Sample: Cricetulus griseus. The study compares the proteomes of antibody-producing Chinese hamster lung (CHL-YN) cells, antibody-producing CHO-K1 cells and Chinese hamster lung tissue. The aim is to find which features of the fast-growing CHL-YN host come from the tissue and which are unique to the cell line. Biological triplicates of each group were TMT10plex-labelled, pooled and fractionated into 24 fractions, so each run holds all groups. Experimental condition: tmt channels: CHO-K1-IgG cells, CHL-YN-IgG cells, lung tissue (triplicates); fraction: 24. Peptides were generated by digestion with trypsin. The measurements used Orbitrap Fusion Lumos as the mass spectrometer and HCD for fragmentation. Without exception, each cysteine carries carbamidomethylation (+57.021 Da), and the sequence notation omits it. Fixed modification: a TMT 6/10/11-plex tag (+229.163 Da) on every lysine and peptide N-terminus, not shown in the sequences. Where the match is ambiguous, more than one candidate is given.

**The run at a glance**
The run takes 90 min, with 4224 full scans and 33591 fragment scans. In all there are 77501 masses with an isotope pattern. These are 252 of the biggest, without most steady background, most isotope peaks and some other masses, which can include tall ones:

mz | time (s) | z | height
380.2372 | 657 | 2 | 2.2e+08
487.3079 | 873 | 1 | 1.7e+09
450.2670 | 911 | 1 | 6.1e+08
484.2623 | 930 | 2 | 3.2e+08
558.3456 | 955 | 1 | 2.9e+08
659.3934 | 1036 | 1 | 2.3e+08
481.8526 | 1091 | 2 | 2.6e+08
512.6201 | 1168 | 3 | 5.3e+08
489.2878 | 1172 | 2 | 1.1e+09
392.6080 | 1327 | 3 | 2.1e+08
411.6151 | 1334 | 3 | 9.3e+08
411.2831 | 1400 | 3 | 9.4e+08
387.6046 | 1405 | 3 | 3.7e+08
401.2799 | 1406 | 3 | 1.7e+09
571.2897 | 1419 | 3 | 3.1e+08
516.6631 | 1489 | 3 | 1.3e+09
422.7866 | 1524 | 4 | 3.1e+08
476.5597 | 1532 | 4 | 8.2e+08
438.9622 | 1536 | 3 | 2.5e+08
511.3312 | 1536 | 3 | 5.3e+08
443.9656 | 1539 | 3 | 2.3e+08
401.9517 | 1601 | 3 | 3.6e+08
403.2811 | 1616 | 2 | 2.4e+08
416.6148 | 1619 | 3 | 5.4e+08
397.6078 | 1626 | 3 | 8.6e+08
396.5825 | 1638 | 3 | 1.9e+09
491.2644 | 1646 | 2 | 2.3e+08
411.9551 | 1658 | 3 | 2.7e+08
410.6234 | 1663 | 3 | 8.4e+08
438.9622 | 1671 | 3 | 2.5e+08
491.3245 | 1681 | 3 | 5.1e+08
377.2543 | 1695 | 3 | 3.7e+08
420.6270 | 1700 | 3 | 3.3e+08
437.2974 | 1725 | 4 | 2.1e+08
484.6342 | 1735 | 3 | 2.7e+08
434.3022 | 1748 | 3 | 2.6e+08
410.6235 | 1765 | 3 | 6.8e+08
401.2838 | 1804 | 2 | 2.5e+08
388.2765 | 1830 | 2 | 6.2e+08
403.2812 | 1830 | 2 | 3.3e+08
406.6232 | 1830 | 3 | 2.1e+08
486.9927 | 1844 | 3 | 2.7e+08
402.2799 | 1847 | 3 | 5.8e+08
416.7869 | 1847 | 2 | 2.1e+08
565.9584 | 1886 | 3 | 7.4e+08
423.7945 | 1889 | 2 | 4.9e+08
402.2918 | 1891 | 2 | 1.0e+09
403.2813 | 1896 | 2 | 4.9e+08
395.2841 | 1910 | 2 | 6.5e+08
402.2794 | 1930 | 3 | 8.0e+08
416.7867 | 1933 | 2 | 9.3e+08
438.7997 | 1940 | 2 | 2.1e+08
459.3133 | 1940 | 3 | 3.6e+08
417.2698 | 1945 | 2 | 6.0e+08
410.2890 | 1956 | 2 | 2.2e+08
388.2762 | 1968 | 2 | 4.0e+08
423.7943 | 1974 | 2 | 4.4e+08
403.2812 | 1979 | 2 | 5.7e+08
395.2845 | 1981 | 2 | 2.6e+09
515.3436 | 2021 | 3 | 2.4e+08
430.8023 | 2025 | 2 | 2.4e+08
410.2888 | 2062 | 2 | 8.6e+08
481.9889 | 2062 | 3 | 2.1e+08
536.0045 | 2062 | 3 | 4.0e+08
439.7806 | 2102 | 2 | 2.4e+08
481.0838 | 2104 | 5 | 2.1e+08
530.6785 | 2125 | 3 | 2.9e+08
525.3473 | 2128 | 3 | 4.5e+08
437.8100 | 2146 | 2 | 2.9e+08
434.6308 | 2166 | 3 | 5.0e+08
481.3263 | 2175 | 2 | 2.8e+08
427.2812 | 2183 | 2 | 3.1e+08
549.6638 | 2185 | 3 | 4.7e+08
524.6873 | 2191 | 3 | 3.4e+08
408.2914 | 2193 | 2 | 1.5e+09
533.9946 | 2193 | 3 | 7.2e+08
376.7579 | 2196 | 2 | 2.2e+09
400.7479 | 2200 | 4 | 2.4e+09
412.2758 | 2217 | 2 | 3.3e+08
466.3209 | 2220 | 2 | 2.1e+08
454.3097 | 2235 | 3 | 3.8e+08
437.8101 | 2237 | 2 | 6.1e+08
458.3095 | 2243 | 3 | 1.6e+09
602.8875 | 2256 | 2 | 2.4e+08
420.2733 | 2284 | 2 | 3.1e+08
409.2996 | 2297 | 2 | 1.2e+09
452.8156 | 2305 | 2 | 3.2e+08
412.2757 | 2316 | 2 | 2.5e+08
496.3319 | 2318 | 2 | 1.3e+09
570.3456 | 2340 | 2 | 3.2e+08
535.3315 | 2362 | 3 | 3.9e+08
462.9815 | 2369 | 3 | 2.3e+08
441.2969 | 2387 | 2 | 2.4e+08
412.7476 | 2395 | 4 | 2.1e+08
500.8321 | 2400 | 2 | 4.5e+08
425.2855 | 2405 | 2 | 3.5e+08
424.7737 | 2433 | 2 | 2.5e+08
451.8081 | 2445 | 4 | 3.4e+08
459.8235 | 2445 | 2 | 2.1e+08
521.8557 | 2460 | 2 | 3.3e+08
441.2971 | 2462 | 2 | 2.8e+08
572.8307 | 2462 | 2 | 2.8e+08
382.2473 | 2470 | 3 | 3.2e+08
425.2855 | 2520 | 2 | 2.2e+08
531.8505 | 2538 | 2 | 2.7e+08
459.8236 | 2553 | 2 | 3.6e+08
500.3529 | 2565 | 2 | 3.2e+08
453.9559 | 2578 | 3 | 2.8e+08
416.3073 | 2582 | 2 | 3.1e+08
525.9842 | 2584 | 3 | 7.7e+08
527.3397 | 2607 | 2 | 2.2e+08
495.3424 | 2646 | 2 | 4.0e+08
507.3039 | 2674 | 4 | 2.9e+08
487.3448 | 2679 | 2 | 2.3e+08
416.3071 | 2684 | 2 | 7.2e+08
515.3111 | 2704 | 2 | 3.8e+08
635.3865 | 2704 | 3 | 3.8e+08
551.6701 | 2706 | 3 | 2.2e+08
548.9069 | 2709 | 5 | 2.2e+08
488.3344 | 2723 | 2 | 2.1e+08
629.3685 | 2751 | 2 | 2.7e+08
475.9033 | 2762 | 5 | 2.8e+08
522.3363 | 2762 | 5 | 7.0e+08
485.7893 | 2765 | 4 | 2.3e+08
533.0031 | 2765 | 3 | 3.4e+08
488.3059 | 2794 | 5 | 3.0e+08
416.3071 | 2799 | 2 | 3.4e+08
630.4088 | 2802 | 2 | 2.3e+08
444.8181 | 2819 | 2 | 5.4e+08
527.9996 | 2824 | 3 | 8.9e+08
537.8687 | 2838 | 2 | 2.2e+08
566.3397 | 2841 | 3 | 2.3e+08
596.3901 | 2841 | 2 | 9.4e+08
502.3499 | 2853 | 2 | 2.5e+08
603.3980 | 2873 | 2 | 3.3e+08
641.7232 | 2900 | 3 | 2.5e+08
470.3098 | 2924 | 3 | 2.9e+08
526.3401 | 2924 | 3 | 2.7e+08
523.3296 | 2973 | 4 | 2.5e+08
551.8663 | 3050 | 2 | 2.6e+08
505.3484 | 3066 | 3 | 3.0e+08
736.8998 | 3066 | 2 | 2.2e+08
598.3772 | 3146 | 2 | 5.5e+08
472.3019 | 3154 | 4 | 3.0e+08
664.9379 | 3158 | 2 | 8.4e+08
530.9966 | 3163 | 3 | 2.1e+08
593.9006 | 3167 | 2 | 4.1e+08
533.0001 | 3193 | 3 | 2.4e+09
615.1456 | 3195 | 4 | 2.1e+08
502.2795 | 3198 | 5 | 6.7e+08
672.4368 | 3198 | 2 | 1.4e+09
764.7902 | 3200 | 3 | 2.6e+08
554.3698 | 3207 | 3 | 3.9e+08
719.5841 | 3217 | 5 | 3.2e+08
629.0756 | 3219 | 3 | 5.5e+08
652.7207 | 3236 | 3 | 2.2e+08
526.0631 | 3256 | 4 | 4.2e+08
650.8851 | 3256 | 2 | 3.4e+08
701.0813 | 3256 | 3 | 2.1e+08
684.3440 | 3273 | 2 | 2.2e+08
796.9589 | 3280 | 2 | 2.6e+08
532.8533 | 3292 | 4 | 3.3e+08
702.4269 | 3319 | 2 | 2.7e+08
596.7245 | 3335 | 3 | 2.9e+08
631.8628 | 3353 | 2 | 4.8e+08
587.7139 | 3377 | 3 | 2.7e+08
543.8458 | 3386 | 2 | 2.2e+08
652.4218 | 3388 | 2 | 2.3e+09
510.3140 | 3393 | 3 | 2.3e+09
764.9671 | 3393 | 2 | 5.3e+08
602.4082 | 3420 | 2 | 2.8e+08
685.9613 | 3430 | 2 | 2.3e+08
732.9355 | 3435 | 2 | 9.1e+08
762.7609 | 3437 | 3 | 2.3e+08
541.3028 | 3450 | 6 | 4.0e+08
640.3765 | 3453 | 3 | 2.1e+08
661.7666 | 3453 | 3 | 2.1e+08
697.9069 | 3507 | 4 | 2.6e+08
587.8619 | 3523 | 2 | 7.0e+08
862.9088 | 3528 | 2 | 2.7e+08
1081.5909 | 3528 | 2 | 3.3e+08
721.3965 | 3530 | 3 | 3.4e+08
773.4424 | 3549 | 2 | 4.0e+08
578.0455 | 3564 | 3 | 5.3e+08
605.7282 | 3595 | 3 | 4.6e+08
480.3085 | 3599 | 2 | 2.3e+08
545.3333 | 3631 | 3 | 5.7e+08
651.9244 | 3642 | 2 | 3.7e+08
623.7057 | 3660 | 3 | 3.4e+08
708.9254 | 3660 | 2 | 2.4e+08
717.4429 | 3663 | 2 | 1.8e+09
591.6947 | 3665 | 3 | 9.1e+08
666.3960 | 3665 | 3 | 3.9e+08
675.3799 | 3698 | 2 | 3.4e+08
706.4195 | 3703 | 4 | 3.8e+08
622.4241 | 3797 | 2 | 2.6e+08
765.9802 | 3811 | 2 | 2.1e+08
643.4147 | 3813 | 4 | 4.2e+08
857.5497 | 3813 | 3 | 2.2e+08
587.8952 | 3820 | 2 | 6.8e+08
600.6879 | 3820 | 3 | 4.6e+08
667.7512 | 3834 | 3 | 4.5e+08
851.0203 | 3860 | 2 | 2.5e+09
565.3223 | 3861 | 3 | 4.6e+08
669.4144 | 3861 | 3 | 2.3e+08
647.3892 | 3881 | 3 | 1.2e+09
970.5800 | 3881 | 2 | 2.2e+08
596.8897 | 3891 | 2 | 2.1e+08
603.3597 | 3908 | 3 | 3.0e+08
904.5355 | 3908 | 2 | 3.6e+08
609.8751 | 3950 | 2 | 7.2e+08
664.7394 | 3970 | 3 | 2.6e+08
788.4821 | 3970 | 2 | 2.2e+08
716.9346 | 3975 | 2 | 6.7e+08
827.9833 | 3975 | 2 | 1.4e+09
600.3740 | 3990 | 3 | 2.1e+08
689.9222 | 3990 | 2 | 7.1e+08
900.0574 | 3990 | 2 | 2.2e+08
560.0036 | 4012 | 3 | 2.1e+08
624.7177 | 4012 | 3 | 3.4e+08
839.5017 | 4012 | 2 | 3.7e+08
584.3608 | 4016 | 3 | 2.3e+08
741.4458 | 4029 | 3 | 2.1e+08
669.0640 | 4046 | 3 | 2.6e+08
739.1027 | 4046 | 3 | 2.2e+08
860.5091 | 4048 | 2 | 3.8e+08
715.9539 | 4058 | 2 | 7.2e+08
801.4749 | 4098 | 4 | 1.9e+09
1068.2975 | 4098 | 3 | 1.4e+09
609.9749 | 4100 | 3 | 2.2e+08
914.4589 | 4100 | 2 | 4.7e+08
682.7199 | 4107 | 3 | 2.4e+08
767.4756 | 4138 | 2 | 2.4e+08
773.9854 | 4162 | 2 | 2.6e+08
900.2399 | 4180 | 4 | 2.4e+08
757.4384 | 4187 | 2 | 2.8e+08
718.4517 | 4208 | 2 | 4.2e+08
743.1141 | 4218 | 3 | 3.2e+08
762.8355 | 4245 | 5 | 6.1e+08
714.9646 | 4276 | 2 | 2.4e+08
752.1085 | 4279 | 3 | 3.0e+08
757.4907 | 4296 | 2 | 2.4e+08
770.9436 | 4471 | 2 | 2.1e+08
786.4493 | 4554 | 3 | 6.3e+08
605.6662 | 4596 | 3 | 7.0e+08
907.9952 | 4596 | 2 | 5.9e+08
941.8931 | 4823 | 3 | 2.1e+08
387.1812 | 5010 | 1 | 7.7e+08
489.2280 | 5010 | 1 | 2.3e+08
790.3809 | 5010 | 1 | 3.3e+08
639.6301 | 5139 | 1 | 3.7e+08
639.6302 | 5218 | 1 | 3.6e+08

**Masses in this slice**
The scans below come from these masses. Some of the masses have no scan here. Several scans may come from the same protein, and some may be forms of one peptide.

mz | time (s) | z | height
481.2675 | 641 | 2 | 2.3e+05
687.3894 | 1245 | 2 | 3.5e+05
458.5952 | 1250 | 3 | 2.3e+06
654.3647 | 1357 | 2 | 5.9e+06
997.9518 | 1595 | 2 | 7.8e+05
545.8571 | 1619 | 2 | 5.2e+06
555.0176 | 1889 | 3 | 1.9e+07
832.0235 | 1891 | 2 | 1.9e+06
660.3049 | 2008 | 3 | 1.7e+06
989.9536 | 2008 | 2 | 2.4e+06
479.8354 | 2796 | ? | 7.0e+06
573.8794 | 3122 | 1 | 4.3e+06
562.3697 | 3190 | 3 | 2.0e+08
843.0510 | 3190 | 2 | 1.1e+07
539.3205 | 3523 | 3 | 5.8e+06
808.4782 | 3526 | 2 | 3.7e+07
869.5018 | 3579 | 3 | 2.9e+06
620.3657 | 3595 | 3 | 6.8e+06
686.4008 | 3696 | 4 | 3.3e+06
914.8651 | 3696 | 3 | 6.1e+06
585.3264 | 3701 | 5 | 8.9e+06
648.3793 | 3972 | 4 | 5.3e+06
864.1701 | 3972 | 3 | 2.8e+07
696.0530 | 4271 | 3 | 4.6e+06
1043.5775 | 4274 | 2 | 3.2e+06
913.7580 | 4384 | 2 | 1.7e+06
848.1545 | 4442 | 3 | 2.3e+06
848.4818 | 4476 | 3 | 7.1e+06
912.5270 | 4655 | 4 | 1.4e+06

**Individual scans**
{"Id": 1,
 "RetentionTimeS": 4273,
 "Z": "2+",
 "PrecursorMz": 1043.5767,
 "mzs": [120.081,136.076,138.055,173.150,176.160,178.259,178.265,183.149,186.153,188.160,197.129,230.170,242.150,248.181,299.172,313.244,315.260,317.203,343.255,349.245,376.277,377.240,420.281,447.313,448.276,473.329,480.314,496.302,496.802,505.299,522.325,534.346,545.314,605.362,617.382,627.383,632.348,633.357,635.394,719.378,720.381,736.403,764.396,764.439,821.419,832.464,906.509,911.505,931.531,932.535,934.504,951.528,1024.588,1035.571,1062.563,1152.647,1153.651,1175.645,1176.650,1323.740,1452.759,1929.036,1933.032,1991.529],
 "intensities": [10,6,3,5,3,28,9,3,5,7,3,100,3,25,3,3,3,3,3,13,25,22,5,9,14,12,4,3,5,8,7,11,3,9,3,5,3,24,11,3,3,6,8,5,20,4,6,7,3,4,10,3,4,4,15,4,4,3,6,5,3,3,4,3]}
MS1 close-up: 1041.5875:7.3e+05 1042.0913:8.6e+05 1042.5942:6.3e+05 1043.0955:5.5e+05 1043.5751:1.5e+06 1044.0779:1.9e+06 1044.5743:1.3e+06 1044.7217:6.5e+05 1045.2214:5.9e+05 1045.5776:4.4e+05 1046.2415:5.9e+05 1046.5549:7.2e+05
Sequence: FAGQMGIQLFETSAK
Conf.: near certain, 99%
Other contenders: none in contention
Source protein: a variant or close relative of small monomeric GTPase (Rab1a, A0A3L7IMK5)
Fragment matches: 120.081 imm. F; 230.170 tag ion; 242.150 internal IQ; 299.172 internal GIQ; 349.245 a1; 376.277 y1; 377.240 b1; 420.281 a2; 447.313 y2; 448.276 b2; 505.299 b3; 534.346 y3; 605.362 a4; 617.382 y4-H2O; 633.357 b4; 635.394 y4; 736.403 a5; 764.396 b5; 764.439 y5; 821.419 b6; 906.509 a7; 911.505 y6; 934.504 b7; 1024.588 y7; 1062.563 b8; 1152.647 y8; 1153.651 y8 iso1; 1175.645 b9

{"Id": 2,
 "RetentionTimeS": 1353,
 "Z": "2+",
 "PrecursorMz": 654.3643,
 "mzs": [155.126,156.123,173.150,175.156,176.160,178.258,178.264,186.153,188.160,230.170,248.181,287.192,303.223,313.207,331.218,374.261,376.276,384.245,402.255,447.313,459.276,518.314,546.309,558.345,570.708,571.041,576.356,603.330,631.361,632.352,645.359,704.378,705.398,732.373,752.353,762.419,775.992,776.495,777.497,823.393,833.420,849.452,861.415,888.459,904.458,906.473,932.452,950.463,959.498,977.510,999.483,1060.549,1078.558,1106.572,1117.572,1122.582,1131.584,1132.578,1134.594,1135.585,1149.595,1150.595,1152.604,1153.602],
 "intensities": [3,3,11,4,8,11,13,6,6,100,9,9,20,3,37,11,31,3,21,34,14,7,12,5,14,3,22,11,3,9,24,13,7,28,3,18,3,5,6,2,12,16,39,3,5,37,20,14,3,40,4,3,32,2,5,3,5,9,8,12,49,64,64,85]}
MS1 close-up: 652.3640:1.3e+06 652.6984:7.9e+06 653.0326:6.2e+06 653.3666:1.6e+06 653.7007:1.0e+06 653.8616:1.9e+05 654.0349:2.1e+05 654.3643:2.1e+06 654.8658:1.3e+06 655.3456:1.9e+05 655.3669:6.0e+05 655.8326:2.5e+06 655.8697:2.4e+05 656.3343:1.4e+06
Sequence: TAGSGEEAK
Conf.: near certain, 99%
Other contenders: none in contention
Source protein: PDZ and LIM domain 1 (elfin) (Pdlim1, G3HXY1)
Fragment matches: 230.170 tag ion; 303.223 a1; 331.218 b1; 374.261 a2; 376.276 y1; 384.245 b2-H2O; 402.255 b2; 447.313 y2; 459.276 b3; 518.314 a4; 546.309 b4; 558.345 y3-H2O; 576.356 y3; 603.330 b5; 645.359 p-H2O++; 704.378 a6; 705.398 y4; 732.373 b6; 762.419 y5; 833.420 a7; 849.452 y6; 861.415 b7; 888.459 y7-H2O; 904.458 a8; 906.473 y7; 932.452 b8; 959.498 y8-H2O; 977.510 y8

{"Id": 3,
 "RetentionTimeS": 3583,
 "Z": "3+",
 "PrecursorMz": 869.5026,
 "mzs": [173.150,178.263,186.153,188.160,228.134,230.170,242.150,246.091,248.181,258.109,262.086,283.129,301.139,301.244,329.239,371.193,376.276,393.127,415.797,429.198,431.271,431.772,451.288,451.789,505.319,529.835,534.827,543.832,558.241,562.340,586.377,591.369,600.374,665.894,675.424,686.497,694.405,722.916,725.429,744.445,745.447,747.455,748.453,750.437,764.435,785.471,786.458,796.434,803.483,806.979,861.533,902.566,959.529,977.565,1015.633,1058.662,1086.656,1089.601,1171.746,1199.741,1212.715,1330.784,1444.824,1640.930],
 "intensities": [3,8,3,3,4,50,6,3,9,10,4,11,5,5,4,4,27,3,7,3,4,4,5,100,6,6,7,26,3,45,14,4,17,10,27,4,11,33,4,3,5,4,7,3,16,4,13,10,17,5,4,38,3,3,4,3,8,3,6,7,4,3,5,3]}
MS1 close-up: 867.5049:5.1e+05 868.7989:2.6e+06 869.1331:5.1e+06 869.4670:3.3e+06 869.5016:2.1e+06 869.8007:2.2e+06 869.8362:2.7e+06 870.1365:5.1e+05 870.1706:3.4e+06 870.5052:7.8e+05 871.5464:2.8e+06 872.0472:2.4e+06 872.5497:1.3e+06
Sequence: VKTDPSIMGGM(+15.99)IVQIGEK
Conf.: near certain, 99%
Other contenders: none in contention
Source protein: ATP synthase peripheral stalk subunit OSCP, mitochondrial (Atp5po, A0A9J7FYF9)
Fragment matches: 228.134 internal VQ; 230.170 tag ion; 242.150 internal QI; 246.091 internal MGG; 262.086 internal GGM(+15.99); 301.244 a1; 329.239 b1; 376.276 y1; 393.127 internal MGGM(+15.99); 451.789 b4++; 505.319 y2; 534.827 b6-H2O++; 543.832 b6++; 562.340 y3; 591.369 b7-H2O++; 600.374 b7++; 665.894 b8++; 675.424 y4; 686.497 b2; 694.405 b9++; 722.916 b10++; 785.471 y5-H2O; 786.458 y5-NH3; 796.434 b11++; 803.483 y5; 902.566 b4; 1015.633 y7; 1058.662 a6; 1086.656 b6; 1171.746 a7; 1199.741 b7; 1212.715 y10-CH4SO; 1330.784 b8; 1444.824 b10; 1640.930 y14-CH4SO

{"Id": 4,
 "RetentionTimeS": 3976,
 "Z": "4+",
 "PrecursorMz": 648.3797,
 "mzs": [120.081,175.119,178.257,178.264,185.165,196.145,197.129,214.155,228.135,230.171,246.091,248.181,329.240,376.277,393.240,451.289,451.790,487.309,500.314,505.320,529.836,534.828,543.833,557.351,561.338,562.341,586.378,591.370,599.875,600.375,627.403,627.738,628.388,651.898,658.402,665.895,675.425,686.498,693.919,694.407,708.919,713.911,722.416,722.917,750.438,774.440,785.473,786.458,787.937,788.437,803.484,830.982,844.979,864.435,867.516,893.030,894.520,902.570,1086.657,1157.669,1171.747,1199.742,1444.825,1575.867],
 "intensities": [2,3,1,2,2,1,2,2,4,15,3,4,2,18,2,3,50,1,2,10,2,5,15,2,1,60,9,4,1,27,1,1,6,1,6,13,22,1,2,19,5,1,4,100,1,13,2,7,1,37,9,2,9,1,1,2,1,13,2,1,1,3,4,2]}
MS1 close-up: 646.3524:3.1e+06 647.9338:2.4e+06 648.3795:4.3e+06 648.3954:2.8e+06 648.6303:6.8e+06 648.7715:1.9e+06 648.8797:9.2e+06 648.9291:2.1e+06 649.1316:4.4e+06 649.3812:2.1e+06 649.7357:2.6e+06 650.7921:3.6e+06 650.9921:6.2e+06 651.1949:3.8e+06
Against scan 3, this peptide measures about 16.00 Da lighter. The peaks in common include scan 3's b9++, b10, b10++, y1, y2, y3, y4 and y5. Moved by the same mass, divided by the ion's charge: scan 3's b11++ to 788.437.
Sequence: VKTDPSIMGGMIVQIGEK
Conf.: near certain, 99%
Other contenders: none in contention
Source protein: ATP synthase peripheral stalk subunit OSCP, mitochondrial (Atp5po, A0A9J7FYF9)
Fragment matches: 228.135 internal VQ; 230.171 tag ion; 246.091 internal MGG; 329.240 b1; 376.277 y1; 393.240 y5-H2O++; 451.790 b4++; 487.309 y2-H2O; 500.314 b5++; 505.320 y2; 534.828 b6-H2O++; 543.833 b6++; 562.341 y3; 591.370 b7-H2O++; 600.375 b7++; 658.402 y4-NH3; 665.895 b8++; 675.425 y4; 686.498 b2; 694.407 b9++; 713.911 b10-H2O++; 722.917 b10++; 785.473 y5-H2O; 786.458 y5-NH3; 787.937 y13-NH3++; 788.437 b11++; 803.484 y5; 844.979 b12++; 894.520 b13++; 902.570 b4; 1086.657 b6; 1171.747 a7; 1199.742 b7; 1444.825 b10; 1575.867 b11

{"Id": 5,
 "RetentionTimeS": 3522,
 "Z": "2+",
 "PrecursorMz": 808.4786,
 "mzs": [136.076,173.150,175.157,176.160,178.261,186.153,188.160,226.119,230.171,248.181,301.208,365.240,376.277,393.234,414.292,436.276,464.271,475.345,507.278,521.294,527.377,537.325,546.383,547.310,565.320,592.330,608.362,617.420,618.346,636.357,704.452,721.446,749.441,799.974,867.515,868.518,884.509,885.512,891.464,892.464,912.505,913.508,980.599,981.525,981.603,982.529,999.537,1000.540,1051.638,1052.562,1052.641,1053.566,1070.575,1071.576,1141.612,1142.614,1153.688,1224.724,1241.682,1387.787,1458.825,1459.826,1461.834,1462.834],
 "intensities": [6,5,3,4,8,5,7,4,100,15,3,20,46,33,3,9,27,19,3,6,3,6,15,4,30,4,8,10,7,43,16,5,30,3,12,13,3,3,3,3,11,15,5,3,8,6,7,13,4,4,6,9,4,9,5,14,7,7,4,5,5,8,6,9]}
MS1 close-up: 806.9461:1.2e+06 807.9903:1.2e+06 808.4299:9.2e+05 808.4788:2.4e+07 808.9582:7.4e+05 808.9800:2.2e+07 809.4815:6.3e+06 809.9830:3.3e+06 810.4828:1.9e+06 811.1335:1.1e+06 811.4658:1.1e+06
Sequence: YATALYSAAVK
Conf.: near certain, 99%
Other contenders: none in contention
Source protein: ATP synthase peripheral stalk subunit OSCP, mitochondrial (Atp5po, A0A9J7FYF9)
Fragment matches: 136.076 imm. Y; 230.171 tag ion; 365.240 a1; 376.277 y1; 393.234 b1; 436.276 a2; 464.271 b2; 475.345 y2; 537.325 a3; 546.383 y3; 547.310 b3-H2O; 565.320 b3; 608.362 a4; 617.420 y4; 618.346 b4-H2O; 636.357 b4; 704.452 y5; 721.446 a5; 749.441 b5; 867.515 y6; 868.518 y6 iso1; 884.509 a6; 885.512 a6 iso1; 912.505 b6; 980.599 y7; 981.525 b7-H2O; 999.537 b7; 1051.638 y8; 1052.562 b8-H2O; 1070.575 b8; 1141.612 b9

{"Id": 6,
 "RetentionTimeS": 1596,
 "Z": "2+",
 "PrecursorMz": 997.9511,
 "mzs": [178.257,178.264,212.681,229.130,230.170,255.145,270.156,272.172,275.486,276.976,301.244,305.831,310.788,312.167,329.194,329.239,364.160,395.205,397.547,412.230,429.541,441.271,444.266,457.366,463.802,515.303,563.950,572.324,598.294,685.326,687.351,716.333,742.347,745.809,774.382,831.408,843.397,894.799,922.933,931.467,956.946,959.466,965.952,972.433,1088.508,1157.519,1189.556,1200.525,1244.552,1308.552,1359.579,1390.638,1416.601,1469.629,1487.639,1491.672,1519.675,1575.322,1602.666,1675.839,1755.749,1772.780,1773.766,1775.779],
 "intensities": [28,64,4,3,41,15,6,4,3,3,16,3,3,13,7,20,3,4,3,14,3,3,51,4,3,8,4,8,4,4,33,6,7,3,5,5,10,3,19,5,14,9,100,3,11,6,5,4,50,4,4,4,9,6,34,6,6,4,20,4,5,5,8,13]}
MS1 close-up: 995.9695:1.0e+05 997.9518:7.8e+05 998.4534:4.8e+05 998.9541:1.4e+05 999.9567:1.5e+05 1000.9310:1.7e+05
Sequence: VDAGDSGQETGSGEM(+15.99)GPR
Conf.: near certain, 99%
Other contenders: none in contention
Source protein: Cdc42 effector protein 4 (Cdc42ep4, G3GTI2)
Fragment matches: 230.170 tag ion; 255.145 y2-NH3; 272.172 y2; 301.244 a1; 312.167 y3-NH3; 329.194 y3; 329.239 b1; 412.230 y4-CH4SO; 444.266 b2; 515.303 b3; 572.324 b4; 598.294 y6-CH4SO; 685.326 y7-CH4SO; 687.351 b5; 742.347 y8-CH4SO; 774.382 b6; 831.408 b7; 843.397 y9-CH4SO; 931.467 a8; 959.466 b8; 965.952 p-CH4SO++; 1088.508 b9; 1157.519 y12-CH4SO; 1189.556 b10; 1244.552 y13-CH4SO; 1308.552 y13; 1359.579 y14-CH4SO; 1390.638 b13; 1416.601 y15-CH4SO; 1487.639 y16-CH4SO; 1491.672 a14; 1519.675 b14; 1602.666 y17-CH4SO

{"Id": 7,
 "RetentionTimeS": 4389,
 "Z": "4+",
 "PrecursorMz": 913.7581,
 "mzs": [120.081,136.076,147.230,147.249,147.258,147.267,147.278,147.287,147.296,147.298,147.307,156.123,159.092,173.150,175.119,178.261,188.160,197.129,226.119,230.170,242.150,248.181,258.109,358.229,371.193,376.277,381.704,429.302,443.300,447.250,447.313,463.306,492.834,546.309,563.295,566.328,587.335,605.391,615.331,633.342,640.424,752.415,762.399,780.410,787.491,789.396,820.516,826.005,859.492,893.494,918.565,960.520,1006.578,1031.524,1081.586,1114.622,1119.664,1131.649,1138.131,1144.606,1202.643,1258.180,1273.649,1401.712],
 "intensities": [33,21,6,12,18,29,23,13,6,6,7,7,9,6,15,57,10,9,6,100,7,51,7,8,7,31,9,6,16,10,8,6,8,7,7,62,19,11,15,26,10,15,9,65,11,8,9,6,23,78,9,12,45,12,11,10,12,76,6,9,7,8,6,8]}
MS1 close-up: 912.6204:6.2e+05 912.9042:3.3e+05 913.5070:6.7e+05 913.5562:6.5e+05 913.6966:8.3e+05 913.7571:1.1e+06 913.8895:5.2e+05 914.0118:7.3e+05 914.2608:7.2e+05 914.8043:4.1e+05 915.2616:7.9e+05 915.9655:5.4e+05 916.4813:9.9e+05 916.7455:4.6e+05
Sequence: QSTSFLLLQEILESDGKGDPNKPSGFR picked at isotope +1
Conf.: near certain, 99%
Other contenders: none in contention
Source protein: PDZ and LIM domain 1 (elfin) (Pdlim1, G3HXY1)
Fragment matches: 120.081 imm. F; 175.119 y1; 230.170 tag ion; 242.150 internal LQ; 258.109 internal QE; 358.229 b1; 371.193 internal LQE; 546.309 b3; 563.295 y5; 566.328 y8++; 587.335 internal DGKG; 615.331 b4-H2O; 633.342 b4; 752.415 a5; 762.399 b5-H2O; 780.410 b5; 859.492 y12++; 893.494 b6; 960.520 y14++; 1006.578 b7; 1081.586 y16++; 1114.622 y8-NH3; 1119.664 b8; 1131.649 y8; 1138.131 y17++; 1202.643 y18++

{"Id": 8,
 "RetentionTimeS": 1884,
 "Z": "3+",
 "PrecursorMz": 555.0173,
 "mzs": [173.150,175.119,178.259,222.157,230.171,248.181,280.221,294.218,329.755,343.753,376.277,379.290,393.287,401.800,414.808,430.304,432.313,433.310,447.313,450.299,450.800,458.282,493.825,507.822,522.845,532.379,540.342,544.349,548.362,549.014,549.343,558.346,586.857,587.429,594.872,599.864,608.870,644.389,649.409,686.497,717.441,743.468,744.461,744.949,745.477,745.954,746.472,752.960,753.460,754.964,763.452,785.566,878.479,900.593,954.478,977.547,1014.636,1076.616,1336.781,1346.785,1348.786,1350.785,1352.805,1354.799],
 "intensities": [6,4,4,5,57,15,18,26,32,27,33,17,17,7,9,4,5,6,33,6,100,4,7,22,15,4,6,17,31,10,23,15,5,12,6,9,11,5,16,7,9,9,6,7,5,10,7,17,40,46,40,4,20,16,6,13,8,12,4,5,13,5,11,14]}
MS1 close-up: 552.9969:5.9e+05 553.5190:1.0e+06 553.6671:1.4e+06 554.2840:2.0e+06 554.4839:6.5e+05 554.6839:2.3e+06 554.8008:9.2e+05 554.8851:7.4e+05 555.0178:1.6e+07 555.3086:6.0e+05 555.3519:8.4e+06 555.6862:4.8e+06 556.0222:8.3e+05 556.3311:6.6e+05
Sequence: KVVDNTTAK
Conf.: near certain, 99%
Other contenders: none in contention
Source protein: a variant or close relative of small monomeric GTPase (Rab1a, A0A3L7IMK5)
Fragment matches: 230.171 tag ion; 294.218 b1++; 343.753 b2++; 376.277 y1; 393.287 b3++; 447.313 y2; 450.800 b4++; 507.822 b5++; 548.362 y3; 549.014 p-H2O+++; 549.343 p-NH3+++; 558.346 b6++; 587.429 b1; 599.864 b7-H2O++; 608.870 b7++; 644.389 b8++; 649.409 y4; 686.497 b2; 763.452 y5; 785.566 b3; 878.479 y6; 900.593 b4; 977.547 y7; 1014.636 b5; 1076.616 y8

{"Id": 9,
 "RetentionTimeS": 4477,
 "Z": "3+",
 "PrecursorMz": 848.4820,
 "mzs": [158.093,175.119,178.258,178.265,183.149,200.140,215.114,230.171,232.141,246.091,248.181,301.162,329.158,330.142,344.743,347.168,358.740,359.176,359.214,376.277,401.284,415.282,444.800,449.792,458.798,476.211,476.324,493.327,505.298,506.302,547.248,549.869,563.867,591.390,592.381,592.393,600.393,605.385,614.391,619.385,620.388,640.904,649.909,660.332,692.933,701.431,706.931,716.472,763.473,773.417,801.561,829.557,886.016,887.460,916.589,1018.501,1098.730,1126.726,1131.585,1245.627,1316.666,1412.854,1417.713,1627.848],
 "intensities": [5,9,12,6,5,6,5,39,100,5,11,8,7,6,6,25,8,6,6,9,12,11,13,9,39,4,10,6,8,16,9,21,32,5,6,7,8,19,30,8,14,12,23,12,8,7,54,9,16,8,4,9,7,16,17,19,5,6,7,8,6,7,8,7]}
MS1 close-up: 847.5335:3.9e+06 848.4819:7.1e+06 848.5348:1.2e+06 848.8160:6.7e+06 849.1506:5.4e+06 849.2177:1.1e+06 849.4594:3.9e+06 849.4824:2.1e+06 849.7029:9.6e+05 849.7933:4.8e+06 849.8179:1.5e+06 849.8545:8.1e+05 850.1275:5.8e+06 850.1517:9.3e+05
Sequence: EKLSPLTANLMNLLAEN(+0.98)GR
Conf.: near certain, 99%
Other contenders: none in contention
Source protein: ATP synthase peripheral stalk subunit OSCP, mitochondrial (Atp5po, A0A9J7FYF9)
Fragment matches: 158.093 y1-NH3; 175.119 y1; 215.114 y2-NH3; 230.171 tag ion; 232.141 y2; 246.091 internal MN; 329.158 y3-H2O; 330.142 y3-NH3; 347.168 y3; 358.740 b2++; 359.176 internal NLM; 359.214 b1; 415.282 b3++; 449.792 b4-H2O++; 458.798 b4++; 476.211 y4; 547.248 y5; 563.867 b6++; 605.385 b7-H2O++; 614.391 b7++; 640.904 b8-H2O++; 649.909 b8++; 660.332 y6; 706.931 b9++; 716.472 b2; 763.473 b10++; 773.417 y7; 801.561 a3; 829.557 b3; 886.016 b12++; 887.460 y8; 916.589 b4; 1018.501 y9; 1098.730 a6; 1126.726 b6; 1131.585 y10; 1245.627 y11; 1316.666 y12; 1412.854 b9; 1417.713 y13; 1627.848 y15

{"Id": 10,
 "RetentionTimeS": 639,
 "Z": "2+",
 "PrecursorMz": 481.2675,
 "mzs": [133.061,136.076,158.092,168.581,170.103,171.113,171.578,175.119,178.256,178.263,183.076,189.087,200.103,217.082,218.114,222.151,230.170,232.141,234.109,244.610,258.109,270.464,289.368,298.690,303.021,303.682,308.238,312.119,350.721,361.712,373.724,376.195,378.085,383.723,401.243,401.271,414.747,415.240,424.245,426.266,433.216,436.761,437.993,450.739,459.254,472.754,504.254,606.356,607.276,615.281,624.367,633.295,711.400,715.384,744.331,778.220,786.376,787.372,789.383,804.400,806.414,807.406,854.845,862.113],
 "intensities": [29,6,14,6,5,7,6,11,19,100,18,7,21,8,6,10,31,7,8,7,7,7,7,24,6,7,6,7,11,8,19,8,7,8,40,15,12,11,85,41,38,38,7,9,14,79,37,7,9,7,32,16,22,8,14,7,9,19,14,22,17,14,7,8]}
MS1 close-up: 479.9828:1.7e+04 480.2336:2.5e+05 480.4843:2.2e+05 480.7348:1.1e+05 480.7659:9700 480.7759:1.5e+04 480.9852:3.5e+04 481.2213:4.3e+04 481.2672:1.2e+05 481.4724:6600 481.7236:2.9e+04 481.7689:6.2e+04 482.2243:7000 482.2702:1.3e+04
Sequence: unknown

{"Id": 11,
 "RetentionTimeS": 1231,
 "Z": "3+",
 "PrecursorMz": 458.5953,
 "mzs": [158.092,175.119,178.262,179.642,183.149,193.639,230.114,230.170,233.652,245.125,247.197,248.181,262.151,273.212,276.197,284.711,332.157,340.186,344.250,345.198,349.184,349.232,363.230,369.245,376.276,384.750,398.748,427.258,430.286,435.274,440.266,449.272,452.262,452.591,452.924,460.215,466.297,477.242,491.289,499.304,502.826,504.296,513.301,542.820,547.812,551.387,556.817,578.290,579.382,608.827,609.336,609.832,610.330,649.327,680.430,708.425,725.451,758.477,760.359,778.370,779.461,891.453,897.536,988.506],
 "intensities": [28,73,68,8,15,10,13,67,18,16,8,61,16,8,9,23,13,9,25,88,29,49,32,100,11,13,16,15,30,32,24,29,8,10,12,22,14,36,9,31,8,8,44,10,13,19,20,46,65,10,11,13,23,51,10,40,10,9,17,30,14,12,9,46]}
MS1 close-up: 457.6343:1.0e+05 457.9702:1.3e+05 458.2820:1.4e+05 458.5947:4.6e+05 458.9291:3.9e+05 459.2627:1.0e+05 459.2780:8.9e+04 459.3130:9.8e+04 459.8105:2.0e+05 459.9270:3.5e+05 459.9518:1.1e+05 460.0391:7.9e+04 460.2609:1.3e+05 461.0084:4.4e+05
Sequence: RPLEATQSSR
Conf.: near certain, 99%
Other contenders: none in contention
Source protein: E3 ubiquitin-protein ligase CBL (Cbl, A0A8C2QLG7)
Fragment matches: 158.092 y1-NH3; 175.119 y1; 193.639 b1++; 230.114 internal TQ; 230.170 tag ion; 233.652 b2-NH3++; 245.125 y2-NH3; 262.151 y2; 332.157 y3-NH3; 340.186 internal PLE; 349.184 y3; 363.230 b4++; 398.748 b5++; 440.266 b6-H2O++; 449.272 b6++; 452.591 p-H2O+++; 452.924 p-NH3+++; 460.215 y4-NH3; 466.297 b2-NH3; 477.242 y4; 504.296 b7-H2O++; 513.301 b7++; 547.812 b8-H2O++; 556.817 b8++; 578.290 y5; 579.382 b3-NH3; 649.327 y6; 708.425 b4-NH3; 725.451 b4; 760.359 y7-H2O; 778.370 y7; 779.461 b5-NH3; 891.453 y8; 897.536 b6; 988.506 y9

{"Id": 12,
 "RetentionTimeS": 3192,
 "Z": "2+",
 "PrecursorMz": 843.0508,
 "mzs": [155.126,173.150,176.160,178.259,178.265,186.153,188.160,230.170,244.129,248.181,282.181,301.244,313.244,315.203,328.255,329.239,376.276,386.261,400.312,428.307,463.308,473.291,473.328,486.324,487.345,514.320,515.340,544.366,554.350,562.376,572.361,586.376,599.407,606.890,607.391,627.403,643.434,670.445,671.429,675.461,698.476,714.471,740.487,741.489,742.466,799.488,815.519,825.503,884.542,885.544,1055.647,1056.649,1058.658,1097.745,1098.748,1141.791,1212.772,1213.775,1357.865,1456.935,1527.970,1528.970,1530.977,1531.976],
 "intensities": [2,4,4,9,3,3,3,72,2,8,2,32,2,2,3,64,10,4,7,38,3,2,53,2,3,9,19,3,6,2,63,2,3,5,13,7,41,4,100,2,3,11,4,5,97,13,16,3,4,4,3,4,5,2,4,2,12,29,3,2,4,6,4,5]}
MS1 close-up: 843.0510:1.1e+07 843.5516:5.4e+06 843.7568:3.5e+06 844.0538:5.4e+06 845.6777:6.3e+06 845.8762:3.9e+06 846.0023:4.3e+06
Sequence: VGQLLKDPK
Conf.: near certain, 99%
Other contenders: none in contention
Source protein: ATP synthase peripheral stalk subunit OSCP, mitochondrial (Atp5po, A0A9J7FYF9)
Fragment matches: 230.170 tag ion; 301.244 a1; 329.239 b1; 376.276 y1; 386.261 b2; 473.328 y2; 486.324 a3; 514.320 b3; 586.376 internal LKD; 599.407 a4; 606.890 b7++; 627.403 b4; 740.487 b5; 1097.745 b6; 1212.772 b7

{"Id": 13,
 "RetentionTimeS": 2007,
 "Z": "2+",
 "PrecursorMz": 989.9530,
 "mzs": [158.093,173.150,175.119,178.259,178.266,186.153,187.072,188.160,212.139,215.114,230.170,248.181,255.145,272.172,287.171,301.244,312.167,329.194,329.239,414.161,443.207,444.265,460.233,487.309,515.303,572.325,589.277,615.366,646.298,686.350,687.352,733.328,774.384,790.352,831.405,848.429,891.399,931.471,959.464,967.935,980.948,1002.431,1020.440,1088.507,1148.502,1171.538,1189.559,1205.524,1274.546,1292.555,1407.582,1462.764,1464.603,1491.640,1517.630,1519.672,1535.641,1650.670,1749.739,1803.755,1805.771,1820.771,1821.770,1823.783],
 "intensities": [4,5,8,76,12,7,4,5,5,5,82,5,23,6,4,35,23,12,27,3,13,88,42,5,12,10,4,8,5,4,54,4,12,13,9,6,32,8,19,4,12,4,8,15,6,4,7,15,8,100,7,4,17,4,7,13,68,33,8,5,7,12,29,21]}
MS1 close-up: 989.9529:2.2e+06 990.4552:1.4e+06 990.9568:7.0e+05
Compared with scan 6, the neutral mass is about 16.00 Da lighter. Shared peaks include scan 6's b6, b7, b8, b9, b10, b14, y2 and y3. Shifted by that mass: that scan's y13 to 1292.555.
Sequence: VDAGDSGQETGSGEMGPR
Conf.: near certain, 99%
Other contenders: none in contention
Source protein: Cdc42 effector protein 4 (Cdc42ep4, G3GTI2)
Fragment matches: 158.093 y1-NH3; 175.119 y1; 187.072 internal DA; 230.170 tag ion; 255.145 y2-NH3; 272.172 y2; 301.244 a1; 312.167 y3-NH3; 329.194 y3; 329.239 b1; 443.207 y4-NH3; 444.265 b2; 460.233 y4; 487.309 a3; 515.303 b3; 572.325 b4; 589.277 y5; 646.298 y6; 687.352 b5; 733.328 y7; 774.384 b6; 790.352 y8; 831.405 b7; 891.399 y9; 931.471 a8; 959.464 b8; 980.948 p-H2O++; 1002.431 y10-H2O; 1020.440 y10; 1088.507 b9; 1148.502 y11; 1171.538 b10-H2O; 1189.559 b10; 1205.524 y12; 1274.546 y13-H2O; 1292.555 y13; 1407.582 y14; 1464.603 y15; 1517.630 y16-H2O; 1519.672 b14; 1535.641 y16; 1650.670 y17

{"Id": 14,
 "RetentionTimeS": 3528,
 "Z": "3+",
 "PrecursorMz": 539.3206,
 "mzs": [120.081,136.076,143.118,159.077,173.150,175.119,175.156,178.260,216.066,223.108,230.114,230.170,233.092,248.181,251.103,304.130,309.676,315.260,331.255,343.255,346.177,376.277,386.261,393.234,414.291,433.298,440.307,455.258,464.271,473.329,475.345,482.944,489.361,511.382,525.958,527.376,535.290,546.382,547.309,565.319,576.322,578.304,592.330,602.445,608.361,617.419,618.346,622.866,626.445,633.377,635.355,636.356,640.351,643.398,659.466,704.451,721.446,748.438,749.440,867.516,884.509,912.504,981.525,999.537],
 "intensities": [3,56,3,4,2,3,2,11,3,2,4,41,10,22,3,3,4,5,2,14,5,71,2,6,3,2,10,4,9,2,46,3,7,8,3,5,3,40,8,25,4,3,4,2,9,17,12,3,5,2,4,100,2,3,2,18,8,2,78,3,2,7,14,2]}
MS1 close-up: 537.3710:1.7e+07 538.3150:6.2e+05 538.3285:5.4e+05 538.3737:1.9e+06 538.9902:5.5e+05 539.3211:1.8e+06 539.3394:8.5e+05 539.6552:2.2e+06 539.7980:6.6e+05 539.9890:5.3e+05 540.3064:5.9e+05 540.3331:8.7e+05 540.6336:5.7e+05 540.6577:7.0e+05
The same neutral mass as scan 5, in a different charge state and at about the same time. The peaks in common include scan 5's b6, b7, y1, y2, y3, y4, y5 and y6.
Sequence: YATALYSAAVK
Conf.: near certain, 99%
Other contenders: none in contention
Source protein: ATP synthase peripheral stalk subunit OSCP, mitochondrial (Atp5po, A0A9J7FYF9)
Fragment matches: 136.076 imm. Y; 159.077 internal SA; 223.108 internal YS-CO; 230.114 internal SAA; 230.170 tag ion; 233.092 internal YS-H2O; 251.103 internal YS; 376.277 y1; 393.234 b1; 464.271 b2; 475.345 y2; 546.382 y3; 547.309 b3-H2O; 565.319 b3; 608.361 a4; 617.419 y4; 618.346 b4-H2O; 636.356 b4; 704.451 y5; 721.446 a5; 749.440 b5; 867.516 y6; 884.509 a6; 912.504 b6; 981.525 b7-H2O; 999.537 b7

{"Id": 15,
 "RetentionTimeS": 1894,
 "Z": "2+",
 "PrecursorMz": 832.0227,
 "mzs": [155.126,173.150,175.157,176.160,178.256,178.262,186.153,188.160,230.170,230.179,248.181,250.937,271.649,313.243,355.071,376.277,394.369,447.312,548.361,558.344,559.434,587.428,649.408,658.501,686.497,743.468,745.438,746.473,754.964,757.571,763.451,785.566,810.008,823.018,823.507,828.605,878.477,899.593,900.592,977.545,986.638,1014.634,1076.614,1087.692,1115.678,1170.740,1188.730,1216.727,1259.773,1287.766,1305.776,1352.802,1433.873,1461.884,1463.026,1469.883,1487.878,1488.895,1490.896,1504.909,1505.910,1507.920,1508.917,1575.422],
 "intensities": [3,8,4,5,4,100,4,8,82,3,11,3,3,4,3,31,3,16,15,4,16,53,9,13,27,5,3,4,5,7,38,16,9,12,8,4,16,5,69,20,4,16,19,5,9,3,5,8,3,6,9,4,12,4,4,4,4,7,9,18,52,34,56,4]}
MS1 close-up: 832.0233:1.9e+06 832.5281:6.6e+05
Same neutral mass as scan 8, in a different charge state and at about the same time. Shared peaks include that scan's y1, y2, y3, y4, y5, y6, y7 and y8.
Sequence: KVVDNTTAK
Conf.: near certain, 99%
Other contenders: none in contention
Source protein: a variant or close relative of small monomeric GTPase (Rab1a, A0A3L7IMK5)
Fragment matches: 230.170 tag ion; 376.277 y1; 447.312 y2; 548.361 y3; 558.344 b6++; 559.434 a1; 587.428 b1; 649.408 y4; 658.501 a2; 686.497 b2; 745.438 y5-H2O; 757.571 a3; 763.451 y5; 785.566 b3; 823.018 p-H2O++; 823.507 p-NH3++; 878.477 y6; 900.592 b4; 977.545 y7; 986.638 a5; 1014.634 b5; 1076.614 y8; 1087.692 a6; 1115.678 b6; 1188.730 a7; 1216.727 b7; 1259.773 a8; 1287.766 b8

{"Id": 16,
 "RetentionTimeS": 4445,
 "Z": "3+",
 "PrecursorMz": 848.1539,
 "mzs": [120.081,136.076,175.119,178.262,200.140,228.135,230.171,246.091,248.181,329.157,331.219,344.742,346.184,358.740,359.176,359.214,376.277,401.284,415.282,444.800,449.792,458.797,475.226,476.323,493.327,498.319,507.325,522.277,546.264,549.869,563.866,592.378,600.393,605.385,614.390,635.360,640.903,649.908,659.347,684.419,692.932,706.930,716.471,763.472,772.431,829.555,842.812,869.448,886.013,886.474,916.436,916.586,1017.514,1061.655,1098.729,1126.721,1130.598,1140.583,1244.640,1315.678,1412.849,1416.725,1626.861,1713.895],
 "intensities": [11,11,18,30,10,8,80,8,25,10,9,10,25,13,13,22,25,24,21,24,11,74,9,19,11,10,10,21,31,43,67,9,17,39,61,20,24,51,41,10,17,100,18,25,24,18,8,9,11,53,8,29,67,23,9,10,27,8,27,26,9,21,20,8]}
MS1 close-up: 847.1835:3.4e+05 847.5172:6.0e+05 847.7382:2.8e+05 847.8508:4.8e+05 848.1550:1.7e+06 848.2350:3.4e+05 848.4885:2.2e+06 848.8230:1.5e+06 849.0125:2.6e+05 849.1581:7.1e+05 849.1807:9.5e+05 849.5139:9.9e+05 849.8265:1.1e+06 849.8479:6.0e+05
Compared with scan 9, this peptide measures about 0.98 Da lighter. The peaks in common include scan 9's b6++, b7++, b8++, b9, b9++, b10++, b12++ and y1. Shifted by that mass: that scan's y3 to 346.184, y4 to 475.226, y5 to 546.264, y6 to 659.347, y7 to 772.431.
Sequence: EKLSPLTANLMNLLAENGR
Conf.: near certain, 99%
Other contenders: none in contention
Source protein: ATP synthase peripheral stalk subunit OSCP, mitochondrial (Atp5po, A0A9J7FYF9)
Fragment matches: 175.119 y1; 200.140 internal NL-CO; 228.135 internal NL; 230.171 tag ion; 246.091 internal MN; 329.157 y3-NH3; 331.219 a1; 346.184 y3; 358.740 b2++; 359.176 internal NLM; 359.214 b1; 415.282 b3++; 449.792 b4-H2O++; 458.797 b4++; 475.226 y4; 498.319 b5-H2O++; 507.325 b5++; 546.264 y5; 563.866 b6++; 605.385 b7-H2O++; 614.390 b7++; 640.903 b8-H2O++; 649.908 b8++; 659.347 y6; 706.930 b9++; 716.471 b2; 763.472 b10++; 772.431 y7; 829.555 b3; 869.448 y8-NH3; 886.013 b12++; 886.474 y8; 916.586 b4; 1017.514 y9; 1098.729 a6; 1126.721 b6; 1130.598 y10; 1244.640 y11; 1315.678 y12; 1412.849 b9; 1416.725 y13; 1626.861 y15; 1713.895 y16

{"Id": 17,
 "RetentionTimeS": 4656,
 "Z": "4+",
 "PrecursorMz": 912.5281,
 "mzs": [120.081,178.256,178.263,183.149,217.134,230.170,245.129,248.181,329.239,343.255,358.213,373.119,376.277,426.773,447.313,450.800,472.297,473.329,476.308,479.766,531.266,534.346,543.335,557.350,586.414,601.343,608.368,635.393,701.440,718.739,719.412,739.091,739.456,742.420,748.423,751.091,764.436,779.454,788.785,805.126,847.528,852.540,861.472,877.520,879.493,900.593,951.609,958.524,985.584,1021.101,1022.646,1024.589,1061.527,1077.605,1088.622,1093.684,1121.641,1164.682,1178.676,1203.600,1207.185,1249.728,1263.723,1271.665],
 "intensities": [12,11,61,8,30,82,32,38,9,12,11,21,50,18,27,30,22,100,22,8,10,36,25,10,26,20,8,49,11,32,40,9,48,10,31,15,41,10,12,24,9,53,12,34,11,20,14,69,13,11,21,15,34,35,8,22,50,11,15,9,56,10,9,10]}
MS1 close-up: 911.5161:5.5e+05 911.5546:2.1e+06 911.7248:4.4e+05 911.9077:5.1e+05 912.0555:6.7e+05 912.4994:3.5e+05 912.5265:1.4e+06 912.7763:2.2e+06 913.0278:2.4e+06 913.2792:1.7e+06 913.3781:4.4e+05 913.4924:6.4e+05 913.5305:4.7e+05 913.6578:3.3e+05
Sequence: KVVDYTTAKEFADSLGIPFLETSAK
Conf.: near certain, 99%
Other contenders: none in contention
Source protein: small monomeric GTPase (Rab1a, A0A3L7IMK5)
Fragment matches: 120.081 imm. F; 230.170 tag ion; 358.213 internal IPF; 376.277 y1; 447.313 y2; 450.800 b4++; 534.346 y3; 608.368 b10+++; 635.393 y4; 719.412 b13+++; 748.423 b14+++; 764.436 y5; 805.126 b16+++; 847.528 b9++; 877.520 y6; 900.593 b4; 985.584 b11++; 1021.101 b12++; 1024.589 y7; 1121.641 y8; 1178.676 b15++; 1207.185 b16++; 1263.723 b17++

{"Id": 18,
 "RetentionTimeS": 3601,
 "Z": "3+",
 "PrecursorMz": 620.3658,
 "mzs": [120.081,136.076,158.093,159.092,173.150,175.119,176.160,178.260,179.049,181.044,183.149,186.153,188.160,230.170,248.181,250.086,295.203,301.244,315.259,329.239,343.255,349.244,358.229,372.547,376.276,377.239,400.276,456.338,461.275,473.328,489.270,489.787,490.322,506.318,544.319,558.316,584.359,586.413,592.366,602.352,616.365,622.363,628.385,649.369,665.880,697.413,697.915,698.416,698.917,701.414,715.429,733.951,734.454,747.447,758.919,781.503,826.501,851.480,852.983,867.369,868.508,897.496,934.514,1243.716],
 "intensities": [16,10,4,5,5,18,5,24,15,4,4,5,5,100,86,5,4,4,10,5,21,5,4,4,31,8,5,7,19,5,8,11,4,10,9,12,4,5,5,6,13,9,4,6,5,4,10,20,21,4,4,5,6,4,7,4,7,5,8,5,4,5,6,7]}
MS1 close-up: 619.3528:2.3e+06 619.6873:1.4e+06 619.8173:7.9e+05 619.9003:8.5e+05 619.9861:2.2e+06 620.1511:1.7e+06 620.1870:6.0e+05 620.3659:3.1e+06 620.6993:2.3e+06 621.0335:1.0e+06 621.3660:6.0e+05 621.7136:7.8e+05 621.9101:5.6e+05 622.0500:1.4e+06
Sequence: IWSPLVSEEGKR
Conf.: near certain, 99%
Other contenders: none in contention
Source protein: PDZ and LIM domain 1 (elfin) (Pdlim1, G3HXY1)
Fragment matches: 158.093 y1-NH3; 159.092 imm. W; 175.119 y1; 230.170 tag ion; 295.203 y3++; 315.259 a1; 343.255 b1; 616.365 b3; 622.363 y9++; 665.880 y10++; 701.414 y4-NH3; 758.919 y11++; 826.501 b5; 934.514 y6; 1243.716 y9

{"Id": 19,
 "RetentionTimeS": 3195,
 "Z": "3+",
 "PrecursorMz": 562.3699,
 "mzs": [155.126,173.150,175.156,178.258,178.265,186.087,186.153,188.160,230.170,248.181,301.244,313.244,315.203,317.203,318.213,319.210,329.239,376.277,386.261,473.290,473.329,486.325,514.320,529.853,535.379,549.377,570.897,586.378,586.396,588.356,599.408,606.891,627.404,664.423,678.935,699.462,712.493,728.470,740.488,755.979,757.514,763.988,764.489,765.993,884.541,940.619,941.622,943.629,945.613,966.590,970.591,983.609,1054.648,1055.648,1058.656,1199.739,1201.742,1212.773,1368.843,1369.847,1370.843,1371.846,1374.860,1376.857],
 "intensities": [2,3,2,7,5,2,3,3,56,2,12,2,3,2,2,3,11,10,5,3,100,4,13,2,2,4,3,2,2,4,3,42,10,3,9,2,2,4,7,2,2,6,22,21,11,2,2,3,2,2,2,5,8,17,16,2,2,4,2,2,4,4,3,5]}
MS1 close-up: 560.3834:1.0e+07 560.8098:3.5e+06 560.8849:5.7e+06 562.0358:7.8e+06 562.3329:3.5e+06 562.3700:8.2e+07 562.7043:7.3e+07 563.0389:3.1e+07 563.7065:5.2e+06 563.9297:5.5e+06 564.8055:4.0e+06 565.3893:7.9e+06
The same neutral mass as scan 12, in a different charge state and at about the same time. The peaks in common include that scan's b2, b3, b4, b5, b7, b7++, y1 and y2.
Sequence: VGQLLKDPK
Conf.: near certain, 99%
Other contenders: none in contention
Source protein: ATP synthase peripheral stalk subunit OSCP, mitochondrial (Atp5po, A0A9J7FYF9)
Fragment matches: 186.087 internal GQ; 230.170 tag ion; 301.244 a1; 329.239 b1; 376.277 y1; 386.261 b2; 473.290 internal KD; 473.329 y2; 486.325 a3; 514.320 b3; 529.853 y5++; 549.377 b6++; 586.378 internal LKD; 586.396 y6++; 588.356 y3; 599.408 a4; 606.891 b7++; 627.404 b4; 678.935 y8++; 699.462 internal LLKD; 712.493 a5; 740.488 b5; 945.613 y4; 1212.773 b7

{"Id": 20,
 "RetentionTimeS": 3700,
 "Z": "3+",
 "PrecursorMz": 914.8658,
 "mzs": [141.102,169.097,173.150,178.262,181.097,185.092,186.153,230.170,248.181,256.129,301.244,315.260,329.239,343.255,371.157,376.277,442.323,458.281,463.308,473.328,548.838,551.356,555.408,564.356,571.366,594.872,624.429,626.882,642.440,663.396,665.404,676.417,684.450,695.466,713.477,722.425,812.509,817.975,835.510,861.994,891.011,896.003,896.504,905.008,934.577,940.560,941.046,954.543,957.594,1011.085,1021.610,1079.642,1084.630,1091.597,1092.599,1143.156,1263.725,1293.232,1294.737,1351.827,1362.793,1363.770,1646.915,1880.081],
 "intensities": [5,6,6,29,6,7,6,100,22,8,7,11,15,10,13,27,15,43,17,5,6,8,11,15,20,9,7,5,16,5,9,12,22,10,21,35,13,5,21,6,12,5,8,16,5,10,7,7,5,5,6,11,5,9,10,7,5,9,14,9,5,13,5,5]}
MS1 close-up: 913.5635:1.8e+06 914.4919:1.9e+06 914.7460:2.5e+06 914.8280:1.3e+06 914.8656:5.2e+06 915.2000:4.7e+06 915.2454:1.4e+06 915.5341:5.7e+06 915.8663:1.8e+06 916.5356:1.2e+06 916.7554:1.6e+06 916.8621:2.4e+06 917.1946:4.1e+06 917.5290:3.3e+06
Sequence: LDLLQQRPSVPASSSVLGTTSK
Conf.: near certain, 99%
Other contenders: none in contention
Source protein: E3 ubiquitin-protein ligase CBL (Cbl, A0A8C2QLG7)
Fragment matches: 141.102 internal PA-CO; 169.097 internal PA; 185.092 internal PS; 230.170 tag ion; 256.129 internal PAS; 315.260 a1; 343.255 b1; 376.277 y1; 458.281 b2; 463.308 y2; 548.838 b7++; 564.356 y3; 571.366 b3; 665.404 y4; 684.450 b4; 722.425 y5; 812.509 b5; 817.975 b13++; 835.510 y6; 896.003 b15-H2O++; 896.504 b15-H2O++ iso1; 905.008 b15++; 934.577 y7; 940.560 b6; 954.543 b16++; 1011.085 b17++; 1021.610 y8; 1079.642 b7-NH3; 1143.156 y20++; 1263.725 b9-NH3; 1362.793 b10-NH3; 1363.770 y12; 1646.915 y15

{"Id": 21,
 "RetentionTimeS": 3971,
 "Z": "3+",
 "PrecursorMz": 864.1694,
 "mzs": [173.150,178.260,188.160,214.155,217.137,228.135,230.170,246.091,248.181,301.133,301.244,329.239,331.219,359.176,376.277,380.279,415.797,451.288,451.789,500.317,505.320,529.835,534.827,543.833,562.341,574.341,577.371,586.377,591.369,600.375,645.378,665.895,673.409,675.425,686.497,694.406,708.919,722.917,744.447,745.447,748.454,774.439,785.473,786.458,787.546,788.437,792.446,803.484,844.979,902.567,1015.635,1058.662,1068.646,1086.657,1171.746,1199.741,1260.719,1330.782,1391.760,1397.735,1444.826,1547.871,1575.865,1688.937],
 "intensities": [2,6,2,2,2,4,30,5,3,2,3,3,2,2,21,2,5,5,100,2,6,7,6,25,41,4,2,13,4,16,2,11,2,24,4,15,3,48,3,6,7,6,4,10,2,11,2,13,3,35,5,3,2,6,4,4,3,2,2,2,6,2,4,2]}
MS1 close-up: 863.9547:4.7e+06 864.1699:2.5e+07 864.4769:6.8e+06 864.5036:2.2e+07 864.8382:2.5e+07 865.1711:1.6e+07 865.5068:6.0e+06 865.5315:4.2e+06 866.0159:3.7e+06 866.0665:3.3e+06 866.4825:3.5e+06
The same neutral mass as scan 4, at another charge and at about the same time. Shared peaks include that scan's b11, b11++, b12++, y1, y2, y3, y4 and y5.
Sequence: VKTDPSIMGGMIVQIGEK
Conf.: near certain, 99%
Other contenders: none in contention
Source protein: ATP synthase peripheral stalk subunit OSCP, mitochondrial (Atp5po, A0A9J7FYF9)
Fragment matches: 228.135 internal VQ; 230.170 tag ion; 246.091 internal MGG; 301.244 a1; 329.239 b1; 359.176 internal IMGG; 376.277 y1; 451.789 b4++; 500.317 b5++; 505.320 y2; 534.827 b6-H2O++; 543.833 b6++; 562.341 y3; 574.341 internal KTD; 591.369 b7-H2O++; 600.375 b7++; 665.895 b8++; 675.425 y4; 686.497 b2; 694.406 b9++; 722.917 b10++; 785.473 y5-H2O; 786.458 y5-NH3; 787.546 b3; 788.437 b11++; 803.484 y5; 844.979 b12++; 902.567 b4; 1015.635 y7; 1058.662 a6; 1068.646 b6-H2O; 1086.657 b6; 1171.746 a7; 1199.741 b7; 1260.719 y10; 1330.782 b8; 1391.760 y11; 1444.826 b10; 1547.871 a11; 1575.865 b11; 1688.937 b12

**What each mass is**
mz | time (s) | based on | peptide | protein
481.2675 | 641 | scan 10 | unknown | -
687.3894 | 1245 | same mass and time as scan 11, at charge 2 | RPLEATQSSR | Cbl
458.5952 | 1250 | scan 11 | RPLEATQSSR | Cbl
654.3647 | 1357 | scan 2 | TAGSGEEAK | Pdlim1
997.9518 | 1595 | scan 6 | VDAGDSGQETGSGEM(+15.99)GPR | Cdc42ep4
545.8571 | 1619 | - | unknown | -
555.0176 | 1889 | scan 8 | KVVDNTTAK | a variant or close relative of Rab1a
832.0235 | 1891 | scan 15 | KVVDNTTAK | a variant or close relative of Rab1a
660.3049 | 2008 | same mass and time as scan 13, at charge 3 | VDAGDSGQETGSGEMGPR | Cdc42ep4
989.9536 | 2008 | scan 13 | VDAGDSGQETGSGEMGPR | Cdc42ep4
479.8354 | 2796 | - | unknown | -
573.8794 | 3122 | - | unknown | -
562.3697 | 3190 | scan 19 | VGQLLKDPK | Atp5po
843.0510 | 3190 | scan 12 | VGQLLKDPK | Atp5po
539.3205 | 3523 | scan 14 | YATALYSAAVK | Atp5po
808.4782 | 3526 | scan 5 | YATALYSAAVK | Atp5po
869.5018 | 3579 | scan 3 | VKTDPSIMGGM(+15.99)IVQIGEK | Atp5po
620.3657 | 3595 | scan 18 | IWSPLVSEEGKR | Pdlim1
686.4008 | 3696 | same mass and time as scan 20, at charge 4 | LDLLQQRPSVPASSSVLGTTSK | Cbl
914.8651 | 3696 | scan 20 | LDLLQQRPSVPASSSVLGTTSK | Cbl
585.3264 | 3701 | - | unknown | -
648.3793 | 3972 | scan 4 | VKTDPSIMGGMIVQIGEK | Atp5po
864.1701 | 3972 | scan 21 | VKTDPSIMGGMIVQIGEK | Atp5po
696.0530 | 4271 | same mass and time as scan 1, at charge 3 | FAGQMGIQLFETSAK | a variant or close relative of Rab1a
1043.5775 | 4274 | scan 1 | FAGQMGIQLFETSAK | a variant or close relative of Rab1a
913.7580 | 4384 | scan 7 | QSTSFLLLQEILESDGKGDPNKPSGFR picked at isotope +1 | Pdlim1
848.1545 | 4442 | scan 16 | EKLSPLTANLMNLLAENGR | Atp5po
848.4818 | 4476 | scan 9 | EKLSPLTANLMNLLAEN(+0.98)GR | Atp5po
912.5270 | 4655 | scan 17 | KVVDYTTAKEFADSLGIPFLETSAK | Rab1a

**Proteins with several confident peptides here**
- Scans 1, 8, 15 and 17: 3 peptides of small monomeric GTPase (Rab1a, A0A3L7IMK5) or of its close relatives.
- Scans 2, 7 and 18: 3 peptides of PDZ and LIM domain 1 (elfin) (Pdlim1, G3HXY1). These scans cover residues 88-99, 167-175 and 212-238 of its 329 residues.
- Scans 3, 4, 5, 9, 12, 14, 16, 19 and 21: 4 peptides of ATP synthase peripheral stalk subunit OSCP, mitochondrial (Atp5po, A0A9J7FYF9). These scans cover residues 84-94, 108-116, 142-160 and 218-235 of its 256 residues.
- Scans 11 and 20: 2 peptides of E3 ubiquitin-protein ligase CBL (Cbl, A0A8C2QLG7). These scans cover residues 498-519 and 715-724 of its 913 residues.